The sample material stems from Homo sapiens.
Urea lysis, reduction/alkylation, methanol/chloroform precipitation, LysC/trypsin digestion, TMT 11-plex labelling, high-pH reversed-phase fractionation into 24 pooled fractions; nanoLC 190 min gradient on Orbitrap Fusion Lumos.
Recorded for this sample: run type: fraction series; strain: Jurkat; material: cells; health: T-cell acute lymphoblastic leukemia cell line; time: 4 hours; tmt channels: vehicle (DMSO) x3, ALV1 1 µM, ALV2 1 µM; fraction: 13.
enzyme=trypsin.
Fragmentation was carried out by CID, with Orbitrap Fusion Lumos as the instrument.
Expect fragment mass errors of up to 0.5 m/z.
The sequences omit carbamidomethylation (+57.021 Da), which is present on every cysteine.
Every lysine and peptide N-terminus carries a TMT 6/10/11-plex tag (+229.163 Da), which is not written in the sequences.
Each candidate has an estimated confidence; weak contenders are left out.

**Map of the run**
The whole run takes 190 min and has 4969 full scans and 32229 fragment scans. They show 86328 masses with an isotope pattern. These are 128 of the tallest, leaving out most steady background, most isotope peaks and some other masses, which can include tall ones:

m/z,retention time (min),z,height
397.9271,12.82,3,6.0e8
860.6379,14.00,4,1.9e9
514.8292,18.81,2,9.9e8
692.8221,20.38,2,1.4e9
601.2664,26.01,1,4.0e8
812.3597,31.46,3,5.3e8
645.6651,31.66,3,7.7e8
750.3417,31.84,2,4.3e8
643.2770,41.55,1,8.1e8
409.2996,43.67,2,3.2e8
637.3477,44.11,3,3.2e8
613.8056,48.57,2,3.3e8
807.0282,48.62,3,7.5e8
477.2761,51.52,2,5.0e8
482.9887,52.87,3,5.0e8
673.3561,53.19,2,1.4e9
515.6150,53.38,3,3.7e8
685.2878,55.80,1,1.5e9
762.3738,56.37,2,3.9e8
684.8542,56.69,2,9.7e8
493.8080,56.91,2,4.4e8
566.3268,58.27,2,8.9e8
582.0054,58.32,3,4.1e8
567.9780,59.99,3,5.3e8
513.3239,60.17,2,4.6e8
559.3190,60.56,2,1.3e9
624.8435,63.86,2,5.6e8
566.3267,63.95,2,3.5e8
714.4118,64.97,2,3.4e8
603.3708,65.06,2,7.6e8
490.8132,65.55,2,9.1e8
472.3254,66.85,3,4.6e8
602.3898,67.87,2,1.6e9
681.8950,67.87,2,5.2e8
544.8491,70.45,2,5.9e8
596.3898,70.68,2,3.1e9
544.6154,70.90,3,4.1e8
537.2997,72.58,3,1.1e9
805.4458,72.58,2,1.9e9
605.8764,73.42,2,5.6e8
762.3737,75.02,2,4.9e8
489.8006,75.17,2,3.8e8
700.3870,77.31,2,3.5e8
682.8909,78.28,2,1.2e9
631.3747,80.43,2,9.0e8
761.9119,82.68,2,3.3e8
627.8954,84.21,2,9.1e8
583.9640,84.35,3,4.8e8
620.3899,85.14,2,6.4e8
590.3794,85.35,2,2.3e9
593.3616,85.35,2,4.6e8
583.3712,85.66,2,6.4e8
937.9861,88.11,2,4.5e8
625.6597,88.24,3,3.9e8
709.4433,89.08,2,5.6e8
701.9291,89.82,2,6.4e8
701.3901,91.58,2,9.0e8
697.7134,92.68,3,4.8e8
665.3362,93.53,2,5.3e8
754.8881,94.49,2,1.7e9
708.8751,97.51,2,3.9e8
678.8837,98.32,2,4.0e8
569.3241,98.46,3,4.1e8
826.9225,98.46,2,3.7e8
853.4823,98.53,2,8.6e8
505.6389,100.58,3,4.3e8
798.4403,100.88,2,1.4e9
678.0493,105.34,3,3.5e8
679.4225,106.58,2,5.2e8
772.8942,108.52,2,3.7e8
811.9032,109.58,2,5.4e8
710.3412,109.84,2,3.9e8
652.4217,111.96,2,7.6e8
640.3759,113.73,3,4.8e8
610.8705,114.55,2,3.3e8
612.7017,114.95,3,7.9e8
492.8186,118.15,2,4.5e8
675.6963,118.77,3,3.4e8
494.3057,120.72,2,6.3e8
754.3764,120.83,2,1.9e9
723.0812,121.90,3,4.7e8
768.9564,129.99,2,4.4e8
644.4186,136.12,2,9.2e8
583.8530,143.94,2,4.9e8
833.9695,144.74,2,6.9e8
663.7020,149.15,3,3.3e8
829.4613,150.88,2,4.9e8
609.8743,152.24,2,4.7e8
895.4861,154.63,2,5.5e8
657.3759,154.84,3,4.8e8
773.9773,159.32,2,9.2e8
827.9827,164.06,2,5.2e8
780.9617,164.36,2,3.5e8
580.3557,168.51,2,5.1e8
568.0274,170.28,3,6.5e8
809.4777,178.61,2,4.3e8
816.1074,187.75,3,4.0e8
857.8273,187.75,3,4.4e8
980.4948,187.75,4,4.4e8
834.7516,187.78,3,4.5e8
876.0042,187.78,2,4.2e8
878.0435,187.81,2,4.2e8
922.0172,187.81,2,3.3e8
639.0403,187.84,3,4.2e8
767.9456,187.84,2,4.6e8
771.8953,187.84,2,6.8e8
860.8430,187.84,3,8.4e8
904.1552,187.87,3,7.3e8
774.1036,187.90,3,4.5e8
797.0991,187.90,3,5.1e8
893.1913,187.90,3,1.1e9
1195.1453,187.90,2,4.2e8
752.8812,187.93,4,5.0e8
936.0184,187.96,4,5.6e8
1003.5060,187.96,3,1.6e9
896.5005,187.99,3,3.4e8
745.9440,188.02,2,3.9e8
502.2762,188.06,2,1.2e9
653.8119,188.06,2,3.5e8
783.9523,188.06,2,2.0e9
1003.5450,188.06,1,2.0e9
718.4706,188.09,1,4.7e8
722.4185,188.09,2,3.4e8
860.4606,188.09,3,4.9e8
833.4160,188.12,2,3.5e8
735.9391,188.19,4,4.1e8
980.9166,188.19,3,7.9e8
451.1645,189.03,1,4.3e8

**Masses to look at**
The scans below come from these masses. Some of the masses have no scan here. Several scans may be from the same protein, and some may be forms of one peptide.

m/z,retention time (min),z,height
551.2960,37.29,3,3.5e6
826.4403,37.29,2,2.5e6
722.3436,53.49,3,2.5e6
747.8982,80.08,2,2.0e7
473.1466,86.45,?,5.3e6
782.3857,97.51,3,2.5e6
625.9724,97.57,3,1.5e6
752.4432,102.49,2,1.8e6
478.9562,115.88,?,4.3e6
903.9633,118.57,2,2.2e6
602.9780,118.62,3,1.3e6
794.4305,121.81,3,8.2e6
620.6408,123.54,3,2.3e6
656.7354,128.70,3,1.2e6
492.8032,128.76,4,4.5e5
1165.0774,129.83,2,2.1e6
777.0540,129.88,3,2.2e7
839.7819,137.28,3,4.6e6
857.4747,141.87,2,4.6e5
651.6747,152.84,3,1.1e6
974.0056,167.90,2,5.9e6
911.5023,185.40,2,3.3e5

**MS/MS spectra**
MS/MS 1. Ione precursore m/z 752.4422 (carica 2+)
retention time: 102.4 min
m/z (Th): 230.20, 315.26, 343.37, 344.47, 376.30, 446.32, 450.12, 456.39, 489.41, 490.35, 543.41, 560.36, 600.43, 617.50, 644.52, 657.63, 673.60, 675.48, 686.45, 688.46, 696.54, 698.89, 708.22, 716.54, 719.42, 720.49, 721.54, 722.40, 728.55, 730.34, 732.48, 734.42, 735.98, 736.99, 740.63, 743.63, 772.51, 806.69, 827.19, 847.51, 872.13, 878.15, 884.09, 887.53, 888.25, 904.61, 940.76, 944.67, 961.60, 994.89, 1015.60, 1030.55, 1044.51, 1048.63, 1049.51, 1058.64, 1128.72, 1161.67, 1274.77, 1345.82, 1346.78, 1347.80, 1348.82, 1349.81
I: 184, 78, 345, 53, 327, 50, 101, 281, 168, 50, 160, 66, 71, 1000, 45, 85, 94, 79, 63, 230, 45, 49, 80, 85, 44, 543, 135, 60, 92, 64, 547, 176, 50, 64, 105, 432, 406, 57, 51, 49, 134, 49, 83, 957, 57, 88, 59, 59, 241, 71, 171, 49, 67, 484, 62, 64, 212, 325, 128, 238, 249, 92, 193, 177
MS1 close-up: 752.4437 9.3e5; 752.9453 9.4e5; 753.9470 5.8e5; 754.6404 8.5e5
What it could be:
1) LLSGGDDGALK	99%
Source protein: Glutamate-rich WD repeat-containing protein 1 (GRWD1, Q9BQ67)
Fragment matches:
m/z 376.30: y1
m/z 489.41: y2
m/z 560.36: y3
m/z 617.50: y4
m/z 732.48: y5
m/z 847.51: y6
m/z 904.61: y7
m/z 961.60: y8
m/z 1048.63: y9
m/z 1161.67: y10
m/z 343.37: b1
m/z 456.39: b2
m/z 543.41: b3
m/z 772.51: b6
m/z 887.53: b7
m/z 1015.60: b9
m/z 1128.72: b10
m/z 1030.55: y9-H2O
m/z 315.26: a1
m/z 743.63: precursor-H2O++
m/z 490.35: y2 13C
m/z 1049.51: y9 13C

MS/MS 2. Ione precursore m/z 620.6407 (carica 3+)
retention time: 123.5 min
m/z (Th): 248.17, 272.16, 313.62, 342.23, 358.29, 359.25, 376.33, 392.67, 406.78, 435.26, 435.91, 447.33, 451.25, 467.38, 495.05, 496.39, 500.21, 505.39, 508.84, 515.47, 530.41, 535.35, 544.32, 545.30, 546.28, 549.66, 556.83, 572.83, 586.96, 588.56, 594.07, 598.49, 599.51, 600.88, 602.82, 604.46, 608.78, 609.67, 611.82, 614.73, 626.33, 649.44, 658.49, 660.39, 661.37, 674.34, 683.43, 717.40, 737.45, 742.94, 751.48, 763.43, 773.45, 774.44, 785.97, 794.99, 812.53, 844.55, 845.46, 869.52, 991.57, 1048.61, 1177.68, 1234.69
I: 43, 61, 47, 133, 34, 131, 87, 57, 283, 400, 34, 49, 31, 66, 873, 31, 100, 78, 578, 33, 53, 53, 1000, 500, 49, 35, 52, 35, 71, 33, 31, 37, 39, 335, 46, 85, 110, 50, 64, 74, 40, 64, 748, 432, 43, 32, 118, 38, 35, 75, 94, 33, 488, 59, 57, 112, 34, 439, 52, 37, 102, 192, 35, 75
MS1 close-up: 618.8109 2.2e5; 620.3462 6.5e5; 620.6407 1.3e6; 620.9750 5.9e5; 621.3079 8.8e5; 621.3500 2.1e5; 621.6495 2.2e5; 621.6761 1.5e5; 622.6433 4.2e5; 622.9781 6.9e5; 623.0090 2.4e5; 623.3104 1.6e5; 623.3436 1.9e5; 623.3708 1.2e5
What it could be:
1) AGHMGEGFALDWSPR	99%
Source protein: Glutamate-rich WD repeat-containing protein 1 (GRWD1, Q9BQ67)
Fragment matches:
m/z 272.16: y2
m/z 359.25: y3
m/z 660.39: y5
m/z 773.45: y6
m/z 844.55: y7
m/z 991.57: y8
m/z 496.39: y8++
m/z 1048.61: y9
m/z 1177.68: y10
m/z 1234.69: y11
m/z 358.29: b2
m/z 248.17: b3++
m/z 626.33: b4
m/z 812.53: b6
m/z 406.78: b6++
m/z 869.52: b7
m/z 435.26: b7++
m/z 508.84: b8++
m/z 544.32: b9++
m/z 600.88: b10++
m/z 658.49: b11++
m/z 751.48: b12++
m/z 794.99: b13++
m/z 608.78: y11-H2O++
m/z 535.35: b9-H2O++
m/z 785.97: b13-H2O++
m/z 467.38: a3
m/z 342.23: y3-NH3 or b5++
m/z 500.21: b8-H2O++ or b8-NH3++
m/z 683.43: b5 or y12++
m/z 661.37: y5 13C
m/z 774.44: y6 13C
m/z 845.46: y7 13C

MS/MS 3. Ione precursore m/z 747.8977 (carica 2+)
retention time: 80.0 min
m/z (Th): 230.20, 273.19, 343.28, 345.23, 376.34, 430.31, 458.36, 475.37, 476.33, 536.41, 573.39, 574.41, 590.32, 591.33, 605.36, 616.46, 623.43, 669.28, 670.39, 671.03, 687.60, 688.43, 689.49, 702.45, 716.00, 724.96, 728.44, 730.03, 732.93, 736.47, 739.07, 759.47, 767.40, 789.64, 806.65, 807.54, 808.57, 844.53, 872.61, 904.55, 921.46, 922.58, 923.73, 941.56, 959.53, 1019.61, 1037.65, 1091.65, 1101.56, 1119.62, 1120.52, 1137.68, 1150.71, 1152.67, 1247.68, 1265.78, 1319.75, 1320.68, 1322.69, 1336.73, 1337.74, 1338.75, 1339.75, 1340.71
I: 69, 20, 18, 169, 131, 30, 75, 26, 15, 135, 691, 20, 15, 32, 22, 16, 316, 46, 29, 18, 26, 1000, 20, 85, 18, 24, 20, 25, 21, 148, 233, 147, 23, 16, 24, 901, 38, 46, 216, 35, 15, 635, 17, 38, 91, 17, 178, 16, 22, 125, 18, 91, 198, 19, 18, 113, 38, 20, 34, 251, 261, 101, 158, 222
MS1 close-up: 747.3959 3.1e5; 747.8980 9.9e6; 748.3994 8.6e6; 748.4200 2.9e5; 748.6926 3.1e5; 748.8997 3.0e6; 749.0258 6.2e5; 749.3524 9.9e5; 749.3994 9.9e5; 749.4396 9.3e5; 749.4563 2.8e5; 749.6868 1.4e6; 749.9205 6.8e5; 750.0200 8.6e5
What it could be:
1) DLDDALSCK	99%
Source protein: DIS3-like exonuclease 2 (DIS3L2, Q8IYB7)
Fragment matches:
m/z 376.34: y1
m/z 536.41: y2
m/z 623.43: y3
m/z 736.47: y4
m/z 807.54: y5
m/z 922.58: y6
m/z 1037.65: y7
m/z 1150.71: y8
m/z 345.23: b1
m/z 458.36: b2
m/z 573.39: b3
m/z 688.43: b4
m/z 759.47: b5
m/z 872.61: b6
m/z 959.53: b7
m/z 1119.62: b8
m/z 605.36: y3-H2O
m/z 904.55: y6-H2O
m/z 1019.61: y7-H2O
m/z 941.56: b7-H2O
m/z 1101.56: b8-H2O
m/z 430.31: a2
m/z 844.53: a6
m/z 739.07: precursor-H2O++
m/z 574.41: b3 13C
m/z 689.49: b4 13C
m/z 808.57: y5 13C
m/z 923.73: y6 13C
m/z 1120.52: b8 13C

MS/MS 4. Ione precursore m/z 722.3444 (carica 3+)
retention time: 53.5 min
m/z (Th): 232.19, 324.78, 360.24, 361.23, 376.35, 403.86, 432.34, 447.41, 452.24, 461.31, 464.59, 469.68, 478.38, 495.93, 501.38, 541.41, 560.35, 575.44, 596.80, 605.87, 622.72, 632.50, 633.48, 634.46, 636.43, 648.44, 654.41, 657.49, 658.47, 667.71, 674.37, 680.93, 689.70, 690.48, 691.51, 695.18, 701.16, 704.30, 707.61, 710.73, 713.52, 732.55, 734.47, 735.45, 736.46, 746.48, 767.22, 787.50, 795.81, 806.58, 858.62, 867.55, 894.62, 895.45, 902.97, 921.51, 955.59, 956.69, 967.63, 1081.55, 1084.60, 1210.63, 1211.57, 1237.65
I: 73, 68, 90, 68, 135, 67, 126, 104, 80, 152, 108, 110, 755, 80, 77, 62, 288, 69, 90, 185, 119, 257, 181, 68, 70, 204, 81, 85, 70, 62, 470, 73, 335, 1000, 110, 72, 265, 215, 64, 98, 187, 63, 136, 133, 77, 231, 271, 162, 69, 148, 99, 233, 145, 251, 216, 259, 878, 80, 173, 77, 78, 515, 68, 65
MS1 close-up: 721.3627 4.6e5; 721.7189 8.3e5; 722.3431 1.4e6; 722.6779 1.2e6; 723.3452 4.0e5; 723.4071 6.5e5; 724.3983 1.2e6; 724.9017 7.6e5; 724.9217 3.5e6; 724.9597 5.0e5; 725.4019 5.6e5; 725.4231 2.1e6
What it could be:
1) ASIM(ox)ASDCEPALNQAEGR	99%
Source protein: Neurochondrin (NCDN, Q9UBB6)
Fragment matches:
m/z 232.19: y2
m/z 432.34: y4
m/z 560.35: y5
m/z 674.37: y6
m/z 787.50: y7
m/z 858.62: y8
m/z 955.59: y9
m/z 478.38: y9++
m/z 1084.60: y10
m/z 501.38: b3
m/z 648.44: b4
m/z 324.78: b4++
m/z 806.58: b6
m/z 921.51: b7
m/z 461.31: b7++
m/z 1081.55: b8
m/z 1210.63: b9
m/z 605.87: b9++
m/z 654.41: b10++
m/z 689.70: b11++
m/z 746.48: b12++
m/z 867.55: b14++
m/z 902.97: b15++
m/z 967.63: b16++
m/z 596.80: b9-H2O++
m/z 360.24: a2 or b5++
m/z 956.69: y9 13C
m/z 1211.57: b9 13C

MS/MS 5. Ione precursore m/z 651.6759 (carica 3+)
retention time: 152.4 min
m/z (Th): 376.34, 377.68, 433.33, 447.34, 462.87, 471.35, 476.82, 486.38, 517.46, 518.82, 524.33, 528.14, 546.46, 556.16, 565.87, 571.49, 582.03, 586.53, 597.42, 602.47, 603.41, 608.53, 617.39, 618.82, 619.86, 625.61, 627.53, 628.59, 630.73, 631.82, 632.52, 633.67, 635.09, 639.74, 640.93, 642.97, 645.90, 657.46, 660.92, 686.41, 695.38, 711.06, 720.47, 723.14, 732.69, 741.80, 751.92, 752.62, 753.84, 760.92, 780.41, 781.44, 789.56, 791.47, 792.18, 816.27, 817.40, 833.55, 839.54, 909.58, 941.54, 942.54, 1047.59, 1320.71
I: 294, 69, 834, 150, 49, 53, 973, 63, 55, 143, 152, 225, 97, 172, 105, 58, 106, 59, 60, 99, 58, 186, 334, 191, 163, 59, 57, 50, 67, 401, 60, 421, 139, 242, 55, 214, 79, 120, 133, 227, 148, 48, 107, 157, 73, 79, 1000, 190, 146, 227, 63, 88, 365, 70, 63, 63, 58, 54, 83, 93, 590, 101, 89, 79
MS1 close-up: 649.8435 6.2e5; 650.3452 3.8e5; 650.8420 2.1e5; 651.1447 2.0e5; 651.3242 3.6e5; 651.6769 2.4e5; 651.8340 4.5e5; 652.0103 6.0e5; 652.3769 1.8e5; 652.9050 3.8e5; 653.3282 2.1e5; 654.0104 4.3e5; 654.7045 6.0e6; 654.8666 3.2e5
What it could be:
1) CTELN(deam)QAWSSLGK	70%
2) CTELNQ(deam)AWSSLGK	25%
The peaks do not settle the modification site.
Source protein: Spectrin alpha chain, non-erythrocytic 1 (SPTAN1, Q13813)
Fragment matches (top candidate):
m/z 376.34: y1
m/z 433.33: y2
m/z 546.46: y3
m/z 633.67: y4
m/z 720.47: y5
m/z 1047.59: b7
m/z 524.33: b7++
m/z 617.39: b8++
m/z 1320.71: b9
m/z 660.92: b9++
m/z 760.92: b11++
m/z 789.56: b12++
m/z 723.14: y11-H2O++
m/z 608.53: b8-H2O++
m/z 695.38: b10-H2O++
m/z 751.92: b11-H2O++
m/z 780.41: b12-H2O++
m/z 645.90: precursor-H2O+++

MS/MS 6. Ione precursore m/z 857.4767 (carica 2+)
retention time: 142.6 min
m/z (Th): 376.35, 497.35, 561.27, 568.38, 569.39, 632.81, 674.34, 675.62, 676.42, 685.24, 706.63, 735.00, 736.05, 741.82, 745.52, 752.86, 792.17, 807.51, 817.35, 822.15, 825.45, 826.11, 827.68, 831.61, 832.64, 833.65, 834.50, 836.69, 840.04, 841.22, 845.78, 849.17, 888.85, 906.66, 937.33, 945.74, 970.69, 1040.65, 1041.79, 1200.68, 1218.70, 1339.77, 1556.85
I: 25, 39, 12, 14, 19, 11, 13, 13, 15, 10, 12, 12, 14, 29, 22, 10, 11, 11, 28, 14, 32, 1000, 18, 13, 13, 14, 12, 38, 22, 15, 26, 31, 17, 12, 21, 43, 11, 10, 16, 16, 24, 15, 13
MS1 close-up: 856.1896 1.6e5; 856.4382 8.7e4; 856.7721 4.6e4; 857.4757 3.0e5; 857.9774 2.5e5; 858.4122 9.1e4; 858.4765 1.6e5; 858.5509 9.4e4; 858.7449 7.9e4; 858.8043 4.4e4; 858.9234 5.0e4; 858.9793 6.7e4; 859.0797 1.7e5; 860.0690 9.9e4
What it could be:
1) CGNIASIM(ox)VFK	90%
Source protein: Serine/threonine-protein phosphatase 6 catalytic subunit (PPP6C, O00743)
Fragment matches:
m/z 376.35: y1
m/z 745.52: b5
m/z 945.74: b7

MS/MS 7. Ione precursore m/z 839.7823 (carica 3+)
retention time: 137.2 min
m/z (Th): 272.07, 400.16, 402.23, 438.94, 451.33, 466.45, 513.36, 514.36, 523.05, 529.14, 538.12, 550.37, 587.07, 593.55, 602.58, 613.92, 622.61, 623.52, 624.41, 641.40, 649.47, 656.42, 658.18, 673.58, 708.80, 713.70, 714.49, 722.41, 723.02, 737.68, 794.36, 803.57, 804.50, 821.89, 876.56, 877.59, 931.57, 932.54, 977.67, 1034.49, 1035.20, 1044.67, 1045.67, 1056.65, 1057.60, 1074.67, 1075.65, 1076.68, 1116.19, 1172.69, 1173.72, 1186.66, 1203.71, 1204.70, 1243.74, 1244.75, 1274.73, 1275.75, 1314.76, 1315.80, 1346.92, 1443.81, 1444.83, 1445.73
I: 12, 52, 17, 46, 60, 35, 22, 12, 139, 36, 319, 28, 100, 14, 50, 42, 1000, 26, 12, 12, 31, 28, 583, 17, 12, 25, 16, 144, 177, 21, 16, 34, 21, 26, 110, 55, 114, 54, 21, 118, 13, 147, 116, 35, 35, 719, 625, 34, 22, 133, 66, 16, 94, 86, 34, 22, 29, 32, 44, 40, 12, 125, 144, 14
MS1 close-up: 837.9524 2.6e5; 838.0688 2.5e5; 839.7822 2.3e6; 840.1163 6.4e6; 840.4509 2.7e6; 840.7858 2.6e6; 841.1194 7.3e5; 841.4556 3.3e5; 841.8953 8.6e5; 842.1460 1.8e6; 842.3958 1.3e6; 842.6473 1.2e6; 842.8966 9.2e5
What it could be:
1) PSQNFQIQAAEPTPTQVYIR	99%
Source protein: Transcription factor Sp2 (SP2, Q02086)
Fragment matches:
m/z 451.33: y3
m/z 550.37: y4
m/z 876.56: y7
m/z 438.94: y7++
m/z 977.67: y8
m/z 1074.67: y9
m/z 538.12: y9++
m/z 1203.71: y10
m/z 602.58: y10++
m/z 1274.73: y11
m/z 737.68: y13++
m/z 656.42: b4
m/z 803.57: b5
m/z 1044.67: b7
m/z 523.05: b7++
m/z 1172.69: b8
m/z 587.07: b8++
m/z 1243.74: b9
m/z 622.61: b9++
m/z 1314.76: b10
m/z 658.18: b10++
m/z 1443.81: b11
m/z 722.41: b11++
m/z 1034.49: b17++
m/z 1056.65: y9-H2O
m/z 931.57: b6 or y16++
m/z 804.50: b5 13C
m/z 877.59: y7 13C
m/z 1045.67: b7 13C
m/z 1173.72: b8 13C
m/z 1204.70: y10 13C
m/z 1244.75: b9 13C
m/z 1315.80: b10 13C

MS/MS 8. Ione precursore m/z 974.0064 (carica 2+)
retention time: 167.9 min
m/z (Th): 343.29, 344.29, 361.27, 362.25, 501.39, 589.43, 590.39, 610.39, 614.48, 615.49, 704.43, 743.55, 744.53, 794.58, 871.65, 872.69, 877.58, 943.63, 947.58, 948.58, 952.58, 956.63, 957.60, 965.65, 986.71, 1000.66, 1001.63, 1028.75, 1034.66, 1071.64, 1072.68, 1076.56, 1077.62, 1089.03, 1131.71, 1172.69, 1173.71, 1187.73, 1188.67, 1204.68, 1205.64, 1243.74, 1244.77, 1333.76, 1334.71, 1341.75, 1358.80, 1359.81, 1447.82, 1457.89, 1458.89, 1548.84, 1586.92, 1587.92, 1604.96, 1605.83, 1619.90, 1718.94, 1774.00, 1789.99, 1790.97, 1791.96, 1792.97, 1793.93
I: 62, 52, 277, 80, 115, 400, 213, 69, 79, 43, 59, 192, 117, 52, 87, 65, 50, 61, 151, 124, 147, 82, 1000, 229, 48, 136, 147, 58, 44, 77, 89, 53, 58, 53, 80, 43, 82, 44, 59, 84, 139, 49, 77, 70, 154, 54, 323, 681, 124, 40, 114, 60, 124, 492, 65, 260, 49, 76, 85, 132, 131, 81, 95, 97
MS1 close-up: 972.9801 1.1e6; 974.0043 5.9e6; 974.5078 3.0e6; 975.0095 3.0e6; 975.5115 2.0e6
What it could be:
1) LGTLEQEATADVEWR	99%
Source protein: U3 small nucleolar ribonucleoprotein protein IMP4 (IMP4, Q96G21)
Fragment matches:
m/z 361.27: y2
m/z 589.43: y4
m/z 704.43: y5
m/z 947.58: y8
m/z 1076.56: y9
m/z 1204.68: y10
m/z 1333.76: y11
m/z 1604.96: y14
m/z 501.39: b3
m/z 614.48: b4
m/z 743.55: b5
m/z 871.65: b6
m/z 1000.66: b7
m/z 1071.64: b8
m/z 1172.69: b9
m/z 1243.74: b10
m/z 1358.80: b11
m/z 1457.89: b12
m/z 1586.92: b13
m/z 1187.73: y10-NH3
m/z 1587.92: y14-NH3
m/z 1341.75: b11-NH3
m/z 362.25: y2 13C
m/z 615.49: b4 13C
m/z 744.53: b5 13C

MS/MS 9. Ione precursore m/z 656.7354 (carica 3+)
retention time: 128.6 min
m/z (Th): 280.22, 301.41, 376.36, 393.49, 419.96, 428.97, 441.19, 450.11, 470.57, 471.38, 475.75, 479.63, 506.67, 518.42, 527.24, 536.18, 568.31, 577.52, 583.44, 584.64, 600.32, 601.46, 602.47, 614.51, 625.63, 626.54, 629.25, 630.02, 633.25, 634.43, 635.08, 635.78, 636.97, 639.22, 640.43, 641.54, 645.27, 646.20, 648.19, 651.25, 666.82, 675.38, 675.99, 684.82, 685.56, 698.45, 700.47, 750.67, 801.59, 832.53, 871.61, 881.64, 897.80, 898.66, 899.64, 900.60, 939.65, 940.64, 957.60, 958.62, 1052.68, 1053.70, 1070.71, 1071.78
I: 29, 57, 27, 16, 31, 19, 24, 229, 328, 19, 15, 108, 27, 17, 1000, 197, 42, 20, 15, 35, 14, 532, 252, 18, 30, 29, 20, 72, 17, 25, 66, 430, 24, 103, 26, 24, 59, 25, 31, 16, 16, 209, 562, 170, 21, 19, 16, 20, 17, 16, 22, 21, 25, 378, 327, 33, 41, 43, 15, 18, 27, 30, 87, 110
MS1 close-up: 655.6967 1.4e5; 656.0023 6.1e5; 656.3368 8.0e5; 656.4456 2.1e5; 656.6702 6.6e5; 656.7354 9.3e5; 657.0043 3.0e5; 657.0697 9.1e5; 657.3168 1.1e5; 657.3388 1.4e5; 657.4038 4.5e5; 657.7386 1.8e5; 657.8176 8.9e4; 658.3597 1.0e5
What it could be:
1) VVQAASATLPTVPQK	99%
Source protein: Transcription factor Sp2 (SP2, Q02086)
Fragment matches:
m/z 376.36: y1
m/z 601.46: y3
m/z 898.66: y6
m/z 450.11: y6++
m/z 506.67: y7++
m/z 635.78: y10++
m/z 957.60: b8
m/z 479.63: b8++
m/z 1070.71: b9
m/z 536.18: b9++
m/z 635.08: b11++
m/z 684.82: b12++
m/z 881.64: y6-NH3
m/z 939.65: b8-H2O
m/z 470.57: b8-H2O++
m/z 1052.68: b9-H2O
m/z 1053.70: b9-NH3
m/z 527.24: b9-H2O++
m/z 675.38: b12-H2O++
m/z 602.47: y3 13C

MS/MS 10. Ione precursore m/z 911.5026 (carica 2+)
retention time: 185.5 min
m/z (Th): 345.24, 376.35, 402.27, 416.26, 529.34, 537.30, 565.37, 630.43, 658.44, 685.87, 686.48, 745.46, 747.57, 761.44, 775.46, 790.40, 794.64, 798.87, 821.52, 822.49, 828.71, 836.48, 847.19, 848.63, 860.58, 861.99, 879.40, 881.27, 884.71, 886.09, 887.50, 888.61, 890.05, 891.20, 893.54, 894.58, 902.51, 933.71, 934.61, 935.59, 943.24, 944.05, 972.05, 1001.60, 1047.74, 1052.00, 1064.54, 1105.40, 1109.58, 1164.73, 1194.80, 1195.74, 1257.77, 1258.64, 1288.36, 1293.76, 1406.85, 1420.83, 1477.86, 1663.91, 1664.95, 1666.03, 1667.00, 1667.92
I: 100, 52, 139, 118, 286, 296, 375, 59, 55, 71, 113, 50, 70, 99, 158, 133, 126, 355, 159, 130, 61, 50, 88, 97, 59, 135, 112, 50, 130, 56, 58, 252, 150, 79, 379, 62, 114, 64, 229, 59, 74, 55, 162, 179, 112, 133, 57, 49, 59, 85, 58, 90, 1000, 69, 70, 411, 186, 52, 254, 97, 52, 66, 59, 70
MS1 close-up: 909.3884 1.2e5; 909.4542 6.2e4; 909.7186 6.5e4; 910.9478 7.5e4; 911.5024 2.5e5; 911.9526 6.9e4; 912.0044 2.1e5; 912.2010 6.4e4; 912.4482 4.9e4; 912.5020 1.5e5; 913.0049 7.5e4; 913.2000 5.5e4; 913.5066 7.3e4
What it could be:
1) DGYPIILYEIPSGR	99%
Source protein: Jouberin (AHI1, Q8N157)
Fragment matches:
m/z 416.26: y4
m/z 529.34: y5
m/z 658.44: y6
m/z 821.52: y7
m/z 934.61: y8
m/z 1047.74: y9
m/z 1257.77: y11
m/z 1420.83: y12
m/z 1477.86: y13
m/z 345.24: b1
m/z 402.27: b2
m/z 565.37: b3
m/z 775.46: b5
m/z 888.61: b6
m/z 1001.60: b7
m/z 1164.73: b8
m/z 1293.76: b9
m/z 1406.85: b10
m/z 537.30: a3
m/z 747.57: a5
m/z 860.58: a6
m/z 902.51: precursor-H2O++
m/z 935.59: y8 13C
m/z 1258.64: y11 13C

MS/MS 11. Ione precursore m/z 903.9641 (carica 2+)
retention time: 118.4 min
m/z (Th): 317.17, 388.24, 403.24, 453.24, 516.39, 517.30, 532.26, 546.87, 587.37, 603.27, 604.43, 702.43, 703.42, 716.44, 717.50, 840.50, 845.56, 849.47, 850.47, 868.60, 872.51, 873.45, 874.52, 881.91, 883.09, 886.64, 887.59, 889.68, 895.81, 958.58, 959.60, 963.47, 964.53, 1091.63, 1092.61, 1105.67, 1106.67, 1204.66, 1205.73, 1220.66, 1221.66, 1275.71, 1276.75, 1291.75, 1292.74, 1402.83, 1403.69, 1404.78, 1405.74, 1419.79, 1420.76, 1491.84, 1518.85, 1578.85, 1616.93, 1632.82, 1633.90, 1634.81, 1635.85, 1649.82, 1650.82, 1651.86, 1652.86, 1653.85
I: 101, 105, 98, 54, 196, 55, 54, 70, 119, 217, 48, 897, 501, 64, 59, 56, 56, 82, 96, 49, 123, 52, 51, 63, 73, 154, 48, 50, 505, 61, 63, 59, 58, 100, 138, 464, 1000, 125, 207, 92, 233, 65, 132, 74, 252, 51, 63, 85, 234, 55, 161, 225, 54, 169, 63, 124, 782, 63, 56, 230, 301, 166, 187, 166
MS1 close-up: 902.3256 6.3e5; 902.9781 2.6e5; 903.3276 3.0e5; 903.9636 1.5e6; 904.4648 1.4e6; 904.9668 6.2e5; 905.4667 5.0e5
What it could be:
1) SAQADFNQLAELDR	99%
Source protein: Spectrin alpha chain, non-erythrocytic 1 (SPTAN1, Q13813)
Fragment matches:
m/z 403.24: y3
m/z 532.26: y4
m/z 603.27: y5
m/z 716.44: y6
m/z 958.58: y8
m/z 1105.67: y9
m/z 1220.66: y10
m/z 1291.75: y11
m/z 1419.79: y12
m/z 317.17: b1
m/z 388.24: b2
m/z 516.39: b3
m/z 587.37: b4
m/z 702.43: b5
m/z 849.47: b6
m/z 963.47: b7
m/z 1091.63: b8
m/z 1204.66: b9
m/z 1275.71: b10
m/z 1404.78: b11
m/z 1632.82: b13
m/z 1402.83: y12-NH3
m/z 895.81: precursor-NH3++
m/z 517.30: b3 13C
m/z 604.43: y5 13C
m/z 703.42: b5 13C

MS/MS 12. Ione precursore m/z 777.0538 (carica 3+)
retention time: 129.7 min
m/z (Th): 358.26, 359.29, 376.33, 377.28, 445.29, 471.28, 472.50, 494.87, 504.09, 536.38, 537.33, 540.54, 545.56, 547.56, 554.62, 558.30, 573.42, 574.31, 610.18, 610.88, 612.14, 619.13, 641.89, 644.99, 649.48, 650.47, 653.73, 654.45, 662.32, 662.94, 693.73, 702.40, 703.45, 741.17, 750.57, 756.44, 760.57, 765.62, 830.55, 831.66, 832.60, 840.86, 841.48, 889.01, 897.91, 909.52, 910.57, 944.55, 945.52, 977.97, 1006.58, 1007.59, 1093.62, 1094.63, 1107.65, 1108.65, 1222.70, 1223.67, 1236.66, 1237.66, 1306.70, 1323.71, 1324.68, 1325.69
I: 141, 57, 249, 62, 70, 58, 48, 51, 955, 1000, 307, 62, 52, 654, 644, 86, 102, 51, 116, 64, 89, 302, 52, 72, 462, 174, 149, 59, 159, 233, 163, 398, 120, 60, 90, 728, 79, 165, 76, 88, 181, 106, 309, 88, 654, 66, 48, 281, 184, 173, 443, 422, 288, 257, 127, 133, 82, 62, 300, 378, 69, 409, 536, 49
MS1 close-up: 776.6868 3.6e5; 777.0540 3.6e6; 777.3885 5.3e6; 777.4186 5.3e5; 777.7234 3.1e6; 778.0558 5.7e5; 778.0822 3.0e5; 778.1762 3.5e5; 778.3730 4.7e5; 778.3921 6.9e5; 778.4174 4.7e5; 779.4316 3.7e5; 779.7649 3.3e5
What it could be:
1) ETLEAGNYESPMELCK	99%
Source protein: PH-interacting protein (PHIP, Q8WWQ0)
Fragment matches:
m/z 376.33: y1
m/z 536.38: y2
m/z 649.48: y3
m/z 909.52: y5
m/z 1006.58: y6
m/z 504.09: y6++
m/z 1093.62: y7
m/z 547.56: y7++
m/z 1222.70: y8
m/z 612.14: y8++
m/z 693.73: y9++
m/z 750.57: y10++
m/z 573.42: b3
m/z 702.40: b4
m/z 830.55: b6
m/z 944.55: b7
m/z 1107.65: b8
m/z 554.62: b8++
m/z 1236.66: b9
m/z 619.13: b9++
m/z 1323.71: b10
m/z 662.32: b10++
m/z 840.86: b13++
m/z 897.91: b14++
m/z 358.26: y1-H2O
m/z 760.57: y4-H2O
m/z 1306.70: b10-NH3
m/z 377.28: y1 13C
m/z 537.33: y2 13C
m/z 574.31: b3 13C
m/z 650.47: y3 13C
m/z 703.45: b4 13C
m/z 910.57: y5 13C
m/z 945.52: b7 13C
m/z 1223.67: y8 13C

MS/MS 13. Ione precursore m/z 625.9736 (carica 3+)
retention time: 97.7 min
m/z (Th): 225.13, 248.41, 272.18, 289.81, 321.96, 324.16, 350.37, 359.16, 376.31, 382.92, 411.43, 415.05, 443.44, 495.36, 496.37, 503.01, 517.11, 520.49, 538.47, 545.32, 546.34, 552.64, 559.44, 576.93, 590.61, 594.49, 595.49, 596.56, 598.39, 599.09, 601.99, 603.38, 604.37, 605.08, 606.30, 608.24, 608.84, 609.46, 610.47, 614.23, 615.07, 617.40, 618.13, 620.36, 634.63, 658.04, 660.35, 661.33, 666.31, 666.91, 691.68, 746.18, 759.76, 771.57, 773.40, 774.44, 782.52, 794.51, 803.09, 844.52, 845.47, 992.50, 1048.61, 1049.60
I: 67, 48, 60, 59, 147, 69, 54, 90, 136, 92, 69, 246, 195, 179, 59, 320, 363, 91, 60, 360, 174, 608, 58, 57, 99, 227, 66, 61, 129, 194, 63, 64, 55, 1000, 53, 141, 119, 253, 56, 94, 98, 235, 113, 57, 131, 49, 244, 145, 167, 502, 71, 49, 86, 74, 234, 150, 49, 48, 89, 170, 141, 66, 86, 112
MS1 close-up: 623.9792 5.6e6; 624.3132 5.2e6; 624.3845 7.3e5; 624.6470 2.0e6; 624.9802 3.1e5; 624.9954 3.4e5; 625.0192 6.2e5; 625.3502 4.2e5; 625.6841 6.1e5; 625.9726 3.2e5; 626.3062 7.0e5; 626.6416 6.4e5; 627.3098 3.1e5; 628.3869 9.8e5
Against scan 2, the neutral mass is about 16.00 Da heavier. The peaks in common include that scan's b3++, y2, y3, y5, y6, y7 and y9. Shifted by that mass, divided by the ion's charge: that scan's b7++ to 443.44, b8++ to 517.11, b9++ to 552.64, b11++ to 666.31, b13++ to 803.09.
What it could be:
1) AGHM(ox)GEGFALDWSPR	99%
Source protein: Glutamate-rich WD repeat-containing protein 1 (GRWD1, Q9BQ67)
Fragment matches:
m/z 272.18: y2
m/z 359.16: y3
m/z 545.32: y4
m/z 660.35: y5
m/z 773.40: y6
m/z 844.52: y7
m/z 1048.61: y9
m/z 618.13: y11++
m/z 495.36: b3
m/z 248.41: b3++
m/z 350.37: b5++
m/z 443.44: b7++
m/z 517.11: b8++
m/z 552.64: b9++
m/z 666.31: b11++
m/z 803.09: b13++
m/z 608.84: b10++ or y11-H2O++
m/z 759.76: y13++ or b12++
m/z 546.34: y4 13C
m/z 774.44: y6 13C

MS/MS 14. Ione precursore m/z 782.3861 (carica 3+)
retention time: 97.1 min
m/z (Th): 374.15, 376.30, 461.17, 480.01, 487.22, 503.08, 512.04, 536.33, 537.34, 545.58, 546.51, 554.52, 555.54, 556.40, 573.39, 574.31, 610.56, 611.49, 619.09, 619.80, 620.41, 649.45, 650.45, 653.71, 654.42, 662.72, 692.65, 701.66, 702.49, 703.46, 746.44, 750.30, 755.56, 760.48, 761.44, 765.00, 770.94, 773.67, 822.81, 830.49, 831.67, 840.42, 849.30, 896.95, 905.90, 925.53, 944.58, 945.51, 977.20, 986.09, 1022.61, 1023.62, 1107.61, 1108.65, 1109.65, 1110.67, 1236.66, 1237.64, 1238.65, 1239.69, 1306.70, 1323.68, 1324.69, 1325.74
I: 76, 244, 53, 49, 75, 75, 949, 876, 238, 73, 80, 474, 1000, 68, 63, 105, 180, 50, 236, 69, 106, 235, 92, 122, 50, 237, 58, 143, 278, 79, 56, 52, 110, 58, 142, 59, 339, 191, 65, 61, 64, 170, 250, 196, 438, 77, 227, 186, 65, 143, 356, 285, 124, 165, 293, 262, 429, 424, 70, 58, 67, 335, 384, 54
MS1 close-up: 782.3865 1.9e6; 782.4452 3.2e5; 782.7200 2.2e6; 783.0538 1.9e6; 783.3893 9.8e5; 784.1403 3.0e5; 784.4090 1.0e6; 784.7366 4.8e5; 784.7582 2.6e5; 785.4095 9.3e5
Compared with scan 12, this peptide measures about 16.00 Da heavier. The peaks in common include that scan's b8++, b9, b9++, b10, b10++, y1, y2 and y3. Shifted by that mass, divided by the ion's charge: that scan's b13++ to 849.30, b14++ to 905.90, y5 to 925.53, y6 to 1022.61, y6++ to 512.04.
What it could be:
1) ETLEAGNYESPM(ox)ELCK	99%
Source protein: PH-interacting protein (PHIP, Q8WWQ0)
Fragment matches:
m/z 376.30: y1
m/z 536.33: y2
m/z 649.45: y3
m/z 925.53: y5
m/z 1022.61: y6
m/z 512.04: y6++
m/z 1109.65: y7
m/z 555.54: y7++
m/z 619.80: y8++
m/z 701.66: y9++
m/z 573.39: b3
m/z 702.49: b4
m/z 830.49: b6
m/z 944.58: b7
m/z 1107.61: b8
m/z 554.52: b8++
m/z 1236.66: b9
m/z 619.09: b9++
m/z 1323.68: b10
m/z 662.72: b10++
m/z 849.30: b13++
m/z 905.90: b14++
m/z 760.48: y4-H2O
m/z 761.44: y4-NH3
m/z 755.56: b5-H2O
m/z 1306.70: b10-NH3
m/z 537.34: y2 13C
m/z 650.45: y3 13C
m/z 703.46: b4 13C
m/z 1023.62: y6 13C

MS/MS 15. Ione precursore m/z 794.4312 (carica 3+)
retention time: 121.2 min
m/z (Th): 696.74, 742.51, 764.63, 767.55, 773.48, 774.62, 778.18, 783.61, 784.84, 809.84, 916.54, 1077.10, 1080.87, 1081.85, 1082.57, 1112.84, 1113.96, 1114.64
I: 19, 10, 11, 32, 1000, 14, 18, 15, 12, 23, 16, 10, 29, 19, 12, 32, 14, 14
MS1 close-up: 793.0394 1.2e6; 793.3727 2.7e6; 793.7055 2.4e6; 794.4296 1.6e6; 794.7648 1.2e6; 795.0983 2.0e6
What it could be:
1) SGTGIAAMSVMRPEQIM(ox)K	45%
2) SGTGIAAM(ox)SVMRPEQIMK	5%
3) SGTGIAAMSVM(ox)RPEQIMK	5%
The peaks do not settle the modification site.
Source protein: V-type proton ATPase 16 kDa proteolipid subunit c (ATP6V0C, P27449), if the peptide is right
Fragment matches (top candidate):
m/z 809.84: b14++

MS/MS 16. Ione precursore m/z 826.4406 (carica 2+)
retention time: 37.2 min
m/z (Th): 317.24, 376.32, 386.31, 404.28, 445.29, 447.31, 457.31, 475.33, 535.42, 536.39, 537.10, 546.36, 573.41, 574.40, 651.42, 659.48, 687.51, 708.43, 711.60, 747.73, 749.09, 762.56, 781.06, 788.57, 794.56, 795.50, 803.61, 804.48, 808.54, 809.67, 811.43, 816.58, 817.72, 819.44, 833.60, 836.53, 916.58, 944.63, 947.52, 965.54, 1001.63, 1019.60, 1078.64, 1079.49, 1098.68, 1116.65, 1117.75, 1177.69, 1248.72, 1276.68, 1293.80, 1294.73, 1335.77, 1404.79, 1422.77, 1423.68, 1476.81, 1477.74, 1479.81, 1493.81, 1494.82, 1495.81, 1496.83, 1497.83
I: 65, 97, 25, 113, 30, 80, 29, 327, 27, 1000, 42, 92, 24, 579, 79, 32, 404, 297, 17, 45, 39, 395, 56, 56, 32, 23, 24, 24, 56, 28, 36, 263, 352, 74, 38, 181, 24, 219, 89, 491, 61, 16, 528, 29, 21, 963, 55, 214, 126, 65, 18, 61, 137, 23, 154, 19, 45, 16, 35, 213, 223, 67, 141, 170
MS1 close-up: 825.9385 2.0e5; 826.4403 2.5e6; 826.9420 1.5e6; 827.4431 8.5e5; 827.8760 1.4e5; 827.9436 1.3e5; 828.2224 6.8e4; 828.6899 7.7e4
What it could be:
1) SSAVIEQGDCK	99%
Source protein: PH-interacting protein (PHIP, Q8WWQ0)
Fragment matches:
m/z 536.39: y2
m/z 651.42: y3
m/z 708.43: y4
m/z 836.53: y5
m/z 965.54: y6
m/z 1078.64: y7
m/z 1177.69: y8
m/z 1248.72: y9
m/z 1335.77: y10
m/z 317.24: b1
m/z 404.28: b2
m/z 475.33: b3
m/z 574.40: b4
m/z 687.51: b5
m/z 816.58: b6
m/z 944.63: b7
m/z 1001.63: b8
m/z 1116.65: b9
m/z 1276.68: b10
m/z 819.44: y5-NH3
m/z 947.52: y6-H2O
m/z 386.31: b2-H2O
m/z 457.31: b3-H2O
m/z 1098.68: b9-H2O
m/z 447.31: a3
m/z 546.36: a4
m/z 788.57: a6
m/z 916.58: a7
m/z 376.32: y1 or a2
m/z 817.72: precursor-H2O++
m/z 1079.49: y7 13C
m/z 1117.75: b9 13C

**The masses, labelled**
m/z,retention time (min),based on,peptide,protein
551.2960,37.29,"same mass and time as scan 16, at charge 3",SSAVIEQGDCK,PHIP
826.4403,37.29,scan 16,SSAVIEQGDCK,PHIP
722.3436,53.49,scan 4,ASIM(ox)ASDCEPALNQAEGR,NCDN
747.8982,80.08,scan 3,DLDDALSCK,DIS3L2
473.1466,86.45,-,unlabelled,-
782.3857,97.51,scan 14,ETLEAGNYESPM(ox)ELCK,PHIP
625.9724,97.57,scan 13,AGHM(ox)GEGFALDWSPR,GRWD1
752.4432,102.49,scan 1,LLSGGDDGALK,GRWD1
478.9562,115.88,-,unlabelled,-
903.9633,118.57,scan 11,SAQADFNQLAELDR,SPTAN1
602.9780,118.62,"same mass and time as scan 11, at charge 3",SAQADFNQLAELDR,SPTAN1
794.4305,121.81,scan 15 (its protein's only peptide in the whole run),SGTGIAAMSVMRPEQIM(ox)K (only a guess),"ATP6V0C, if the peptide is right (rests on one peptide)"
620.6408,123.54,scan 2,AGHMGEGFALDWSPR,GRWD1
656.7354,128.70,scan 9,VVQAASATLPTVPQK,SP2
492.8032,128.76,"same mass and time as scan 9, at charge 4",VVQAASATLPTVPQK,SP2
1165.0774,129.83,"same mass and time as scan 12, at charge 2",ETLEAGNYESPMELCK,PHIP
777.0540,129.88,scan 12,ETLEAGNYESPMELCK,PHIP
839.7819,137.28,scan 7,PSQNFQIQAAEPTPTQVYIR,SP2
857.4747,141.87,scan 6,CGNIASIM(ox)VFK,PPP6C
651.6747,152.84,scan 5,CTELN(deam)QAWSSLGK (site uncertain),SPTAN1
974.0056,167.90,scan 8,LGTLEQEATADVEWR,IMP4
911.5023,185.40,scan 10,DGYPIILYEIPSGR,AHI1

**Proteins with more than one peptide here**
- Scans 1, 2 and 13: 2 peptides of Glutamate-rich WD repeat-containing protein 1 (GRWD1, Q9BQ67). These scans cover residues 211-225 and 323-333 of its 446 residues.
- Scans 5 and 11: 2 peptides of Spectrin alpha chain, non-erythrocytic 1 (SPTAN1, Q13813). These scans cover residues 1314-1326 and 2142-2155 of its 2472 residues.
- Scans 7 and 9: 2 peptides of Transcription factor Sp2 (SP2, Q02086). These scans cover residues 323-357 of its 613 residues.
- Scans 12, 14 and 16: 2 peptides of PH-interacting protein (PHIP, Q8WWQ0). These scans cover residues 1368-1383 and 1603-1613 of its 1821 residues.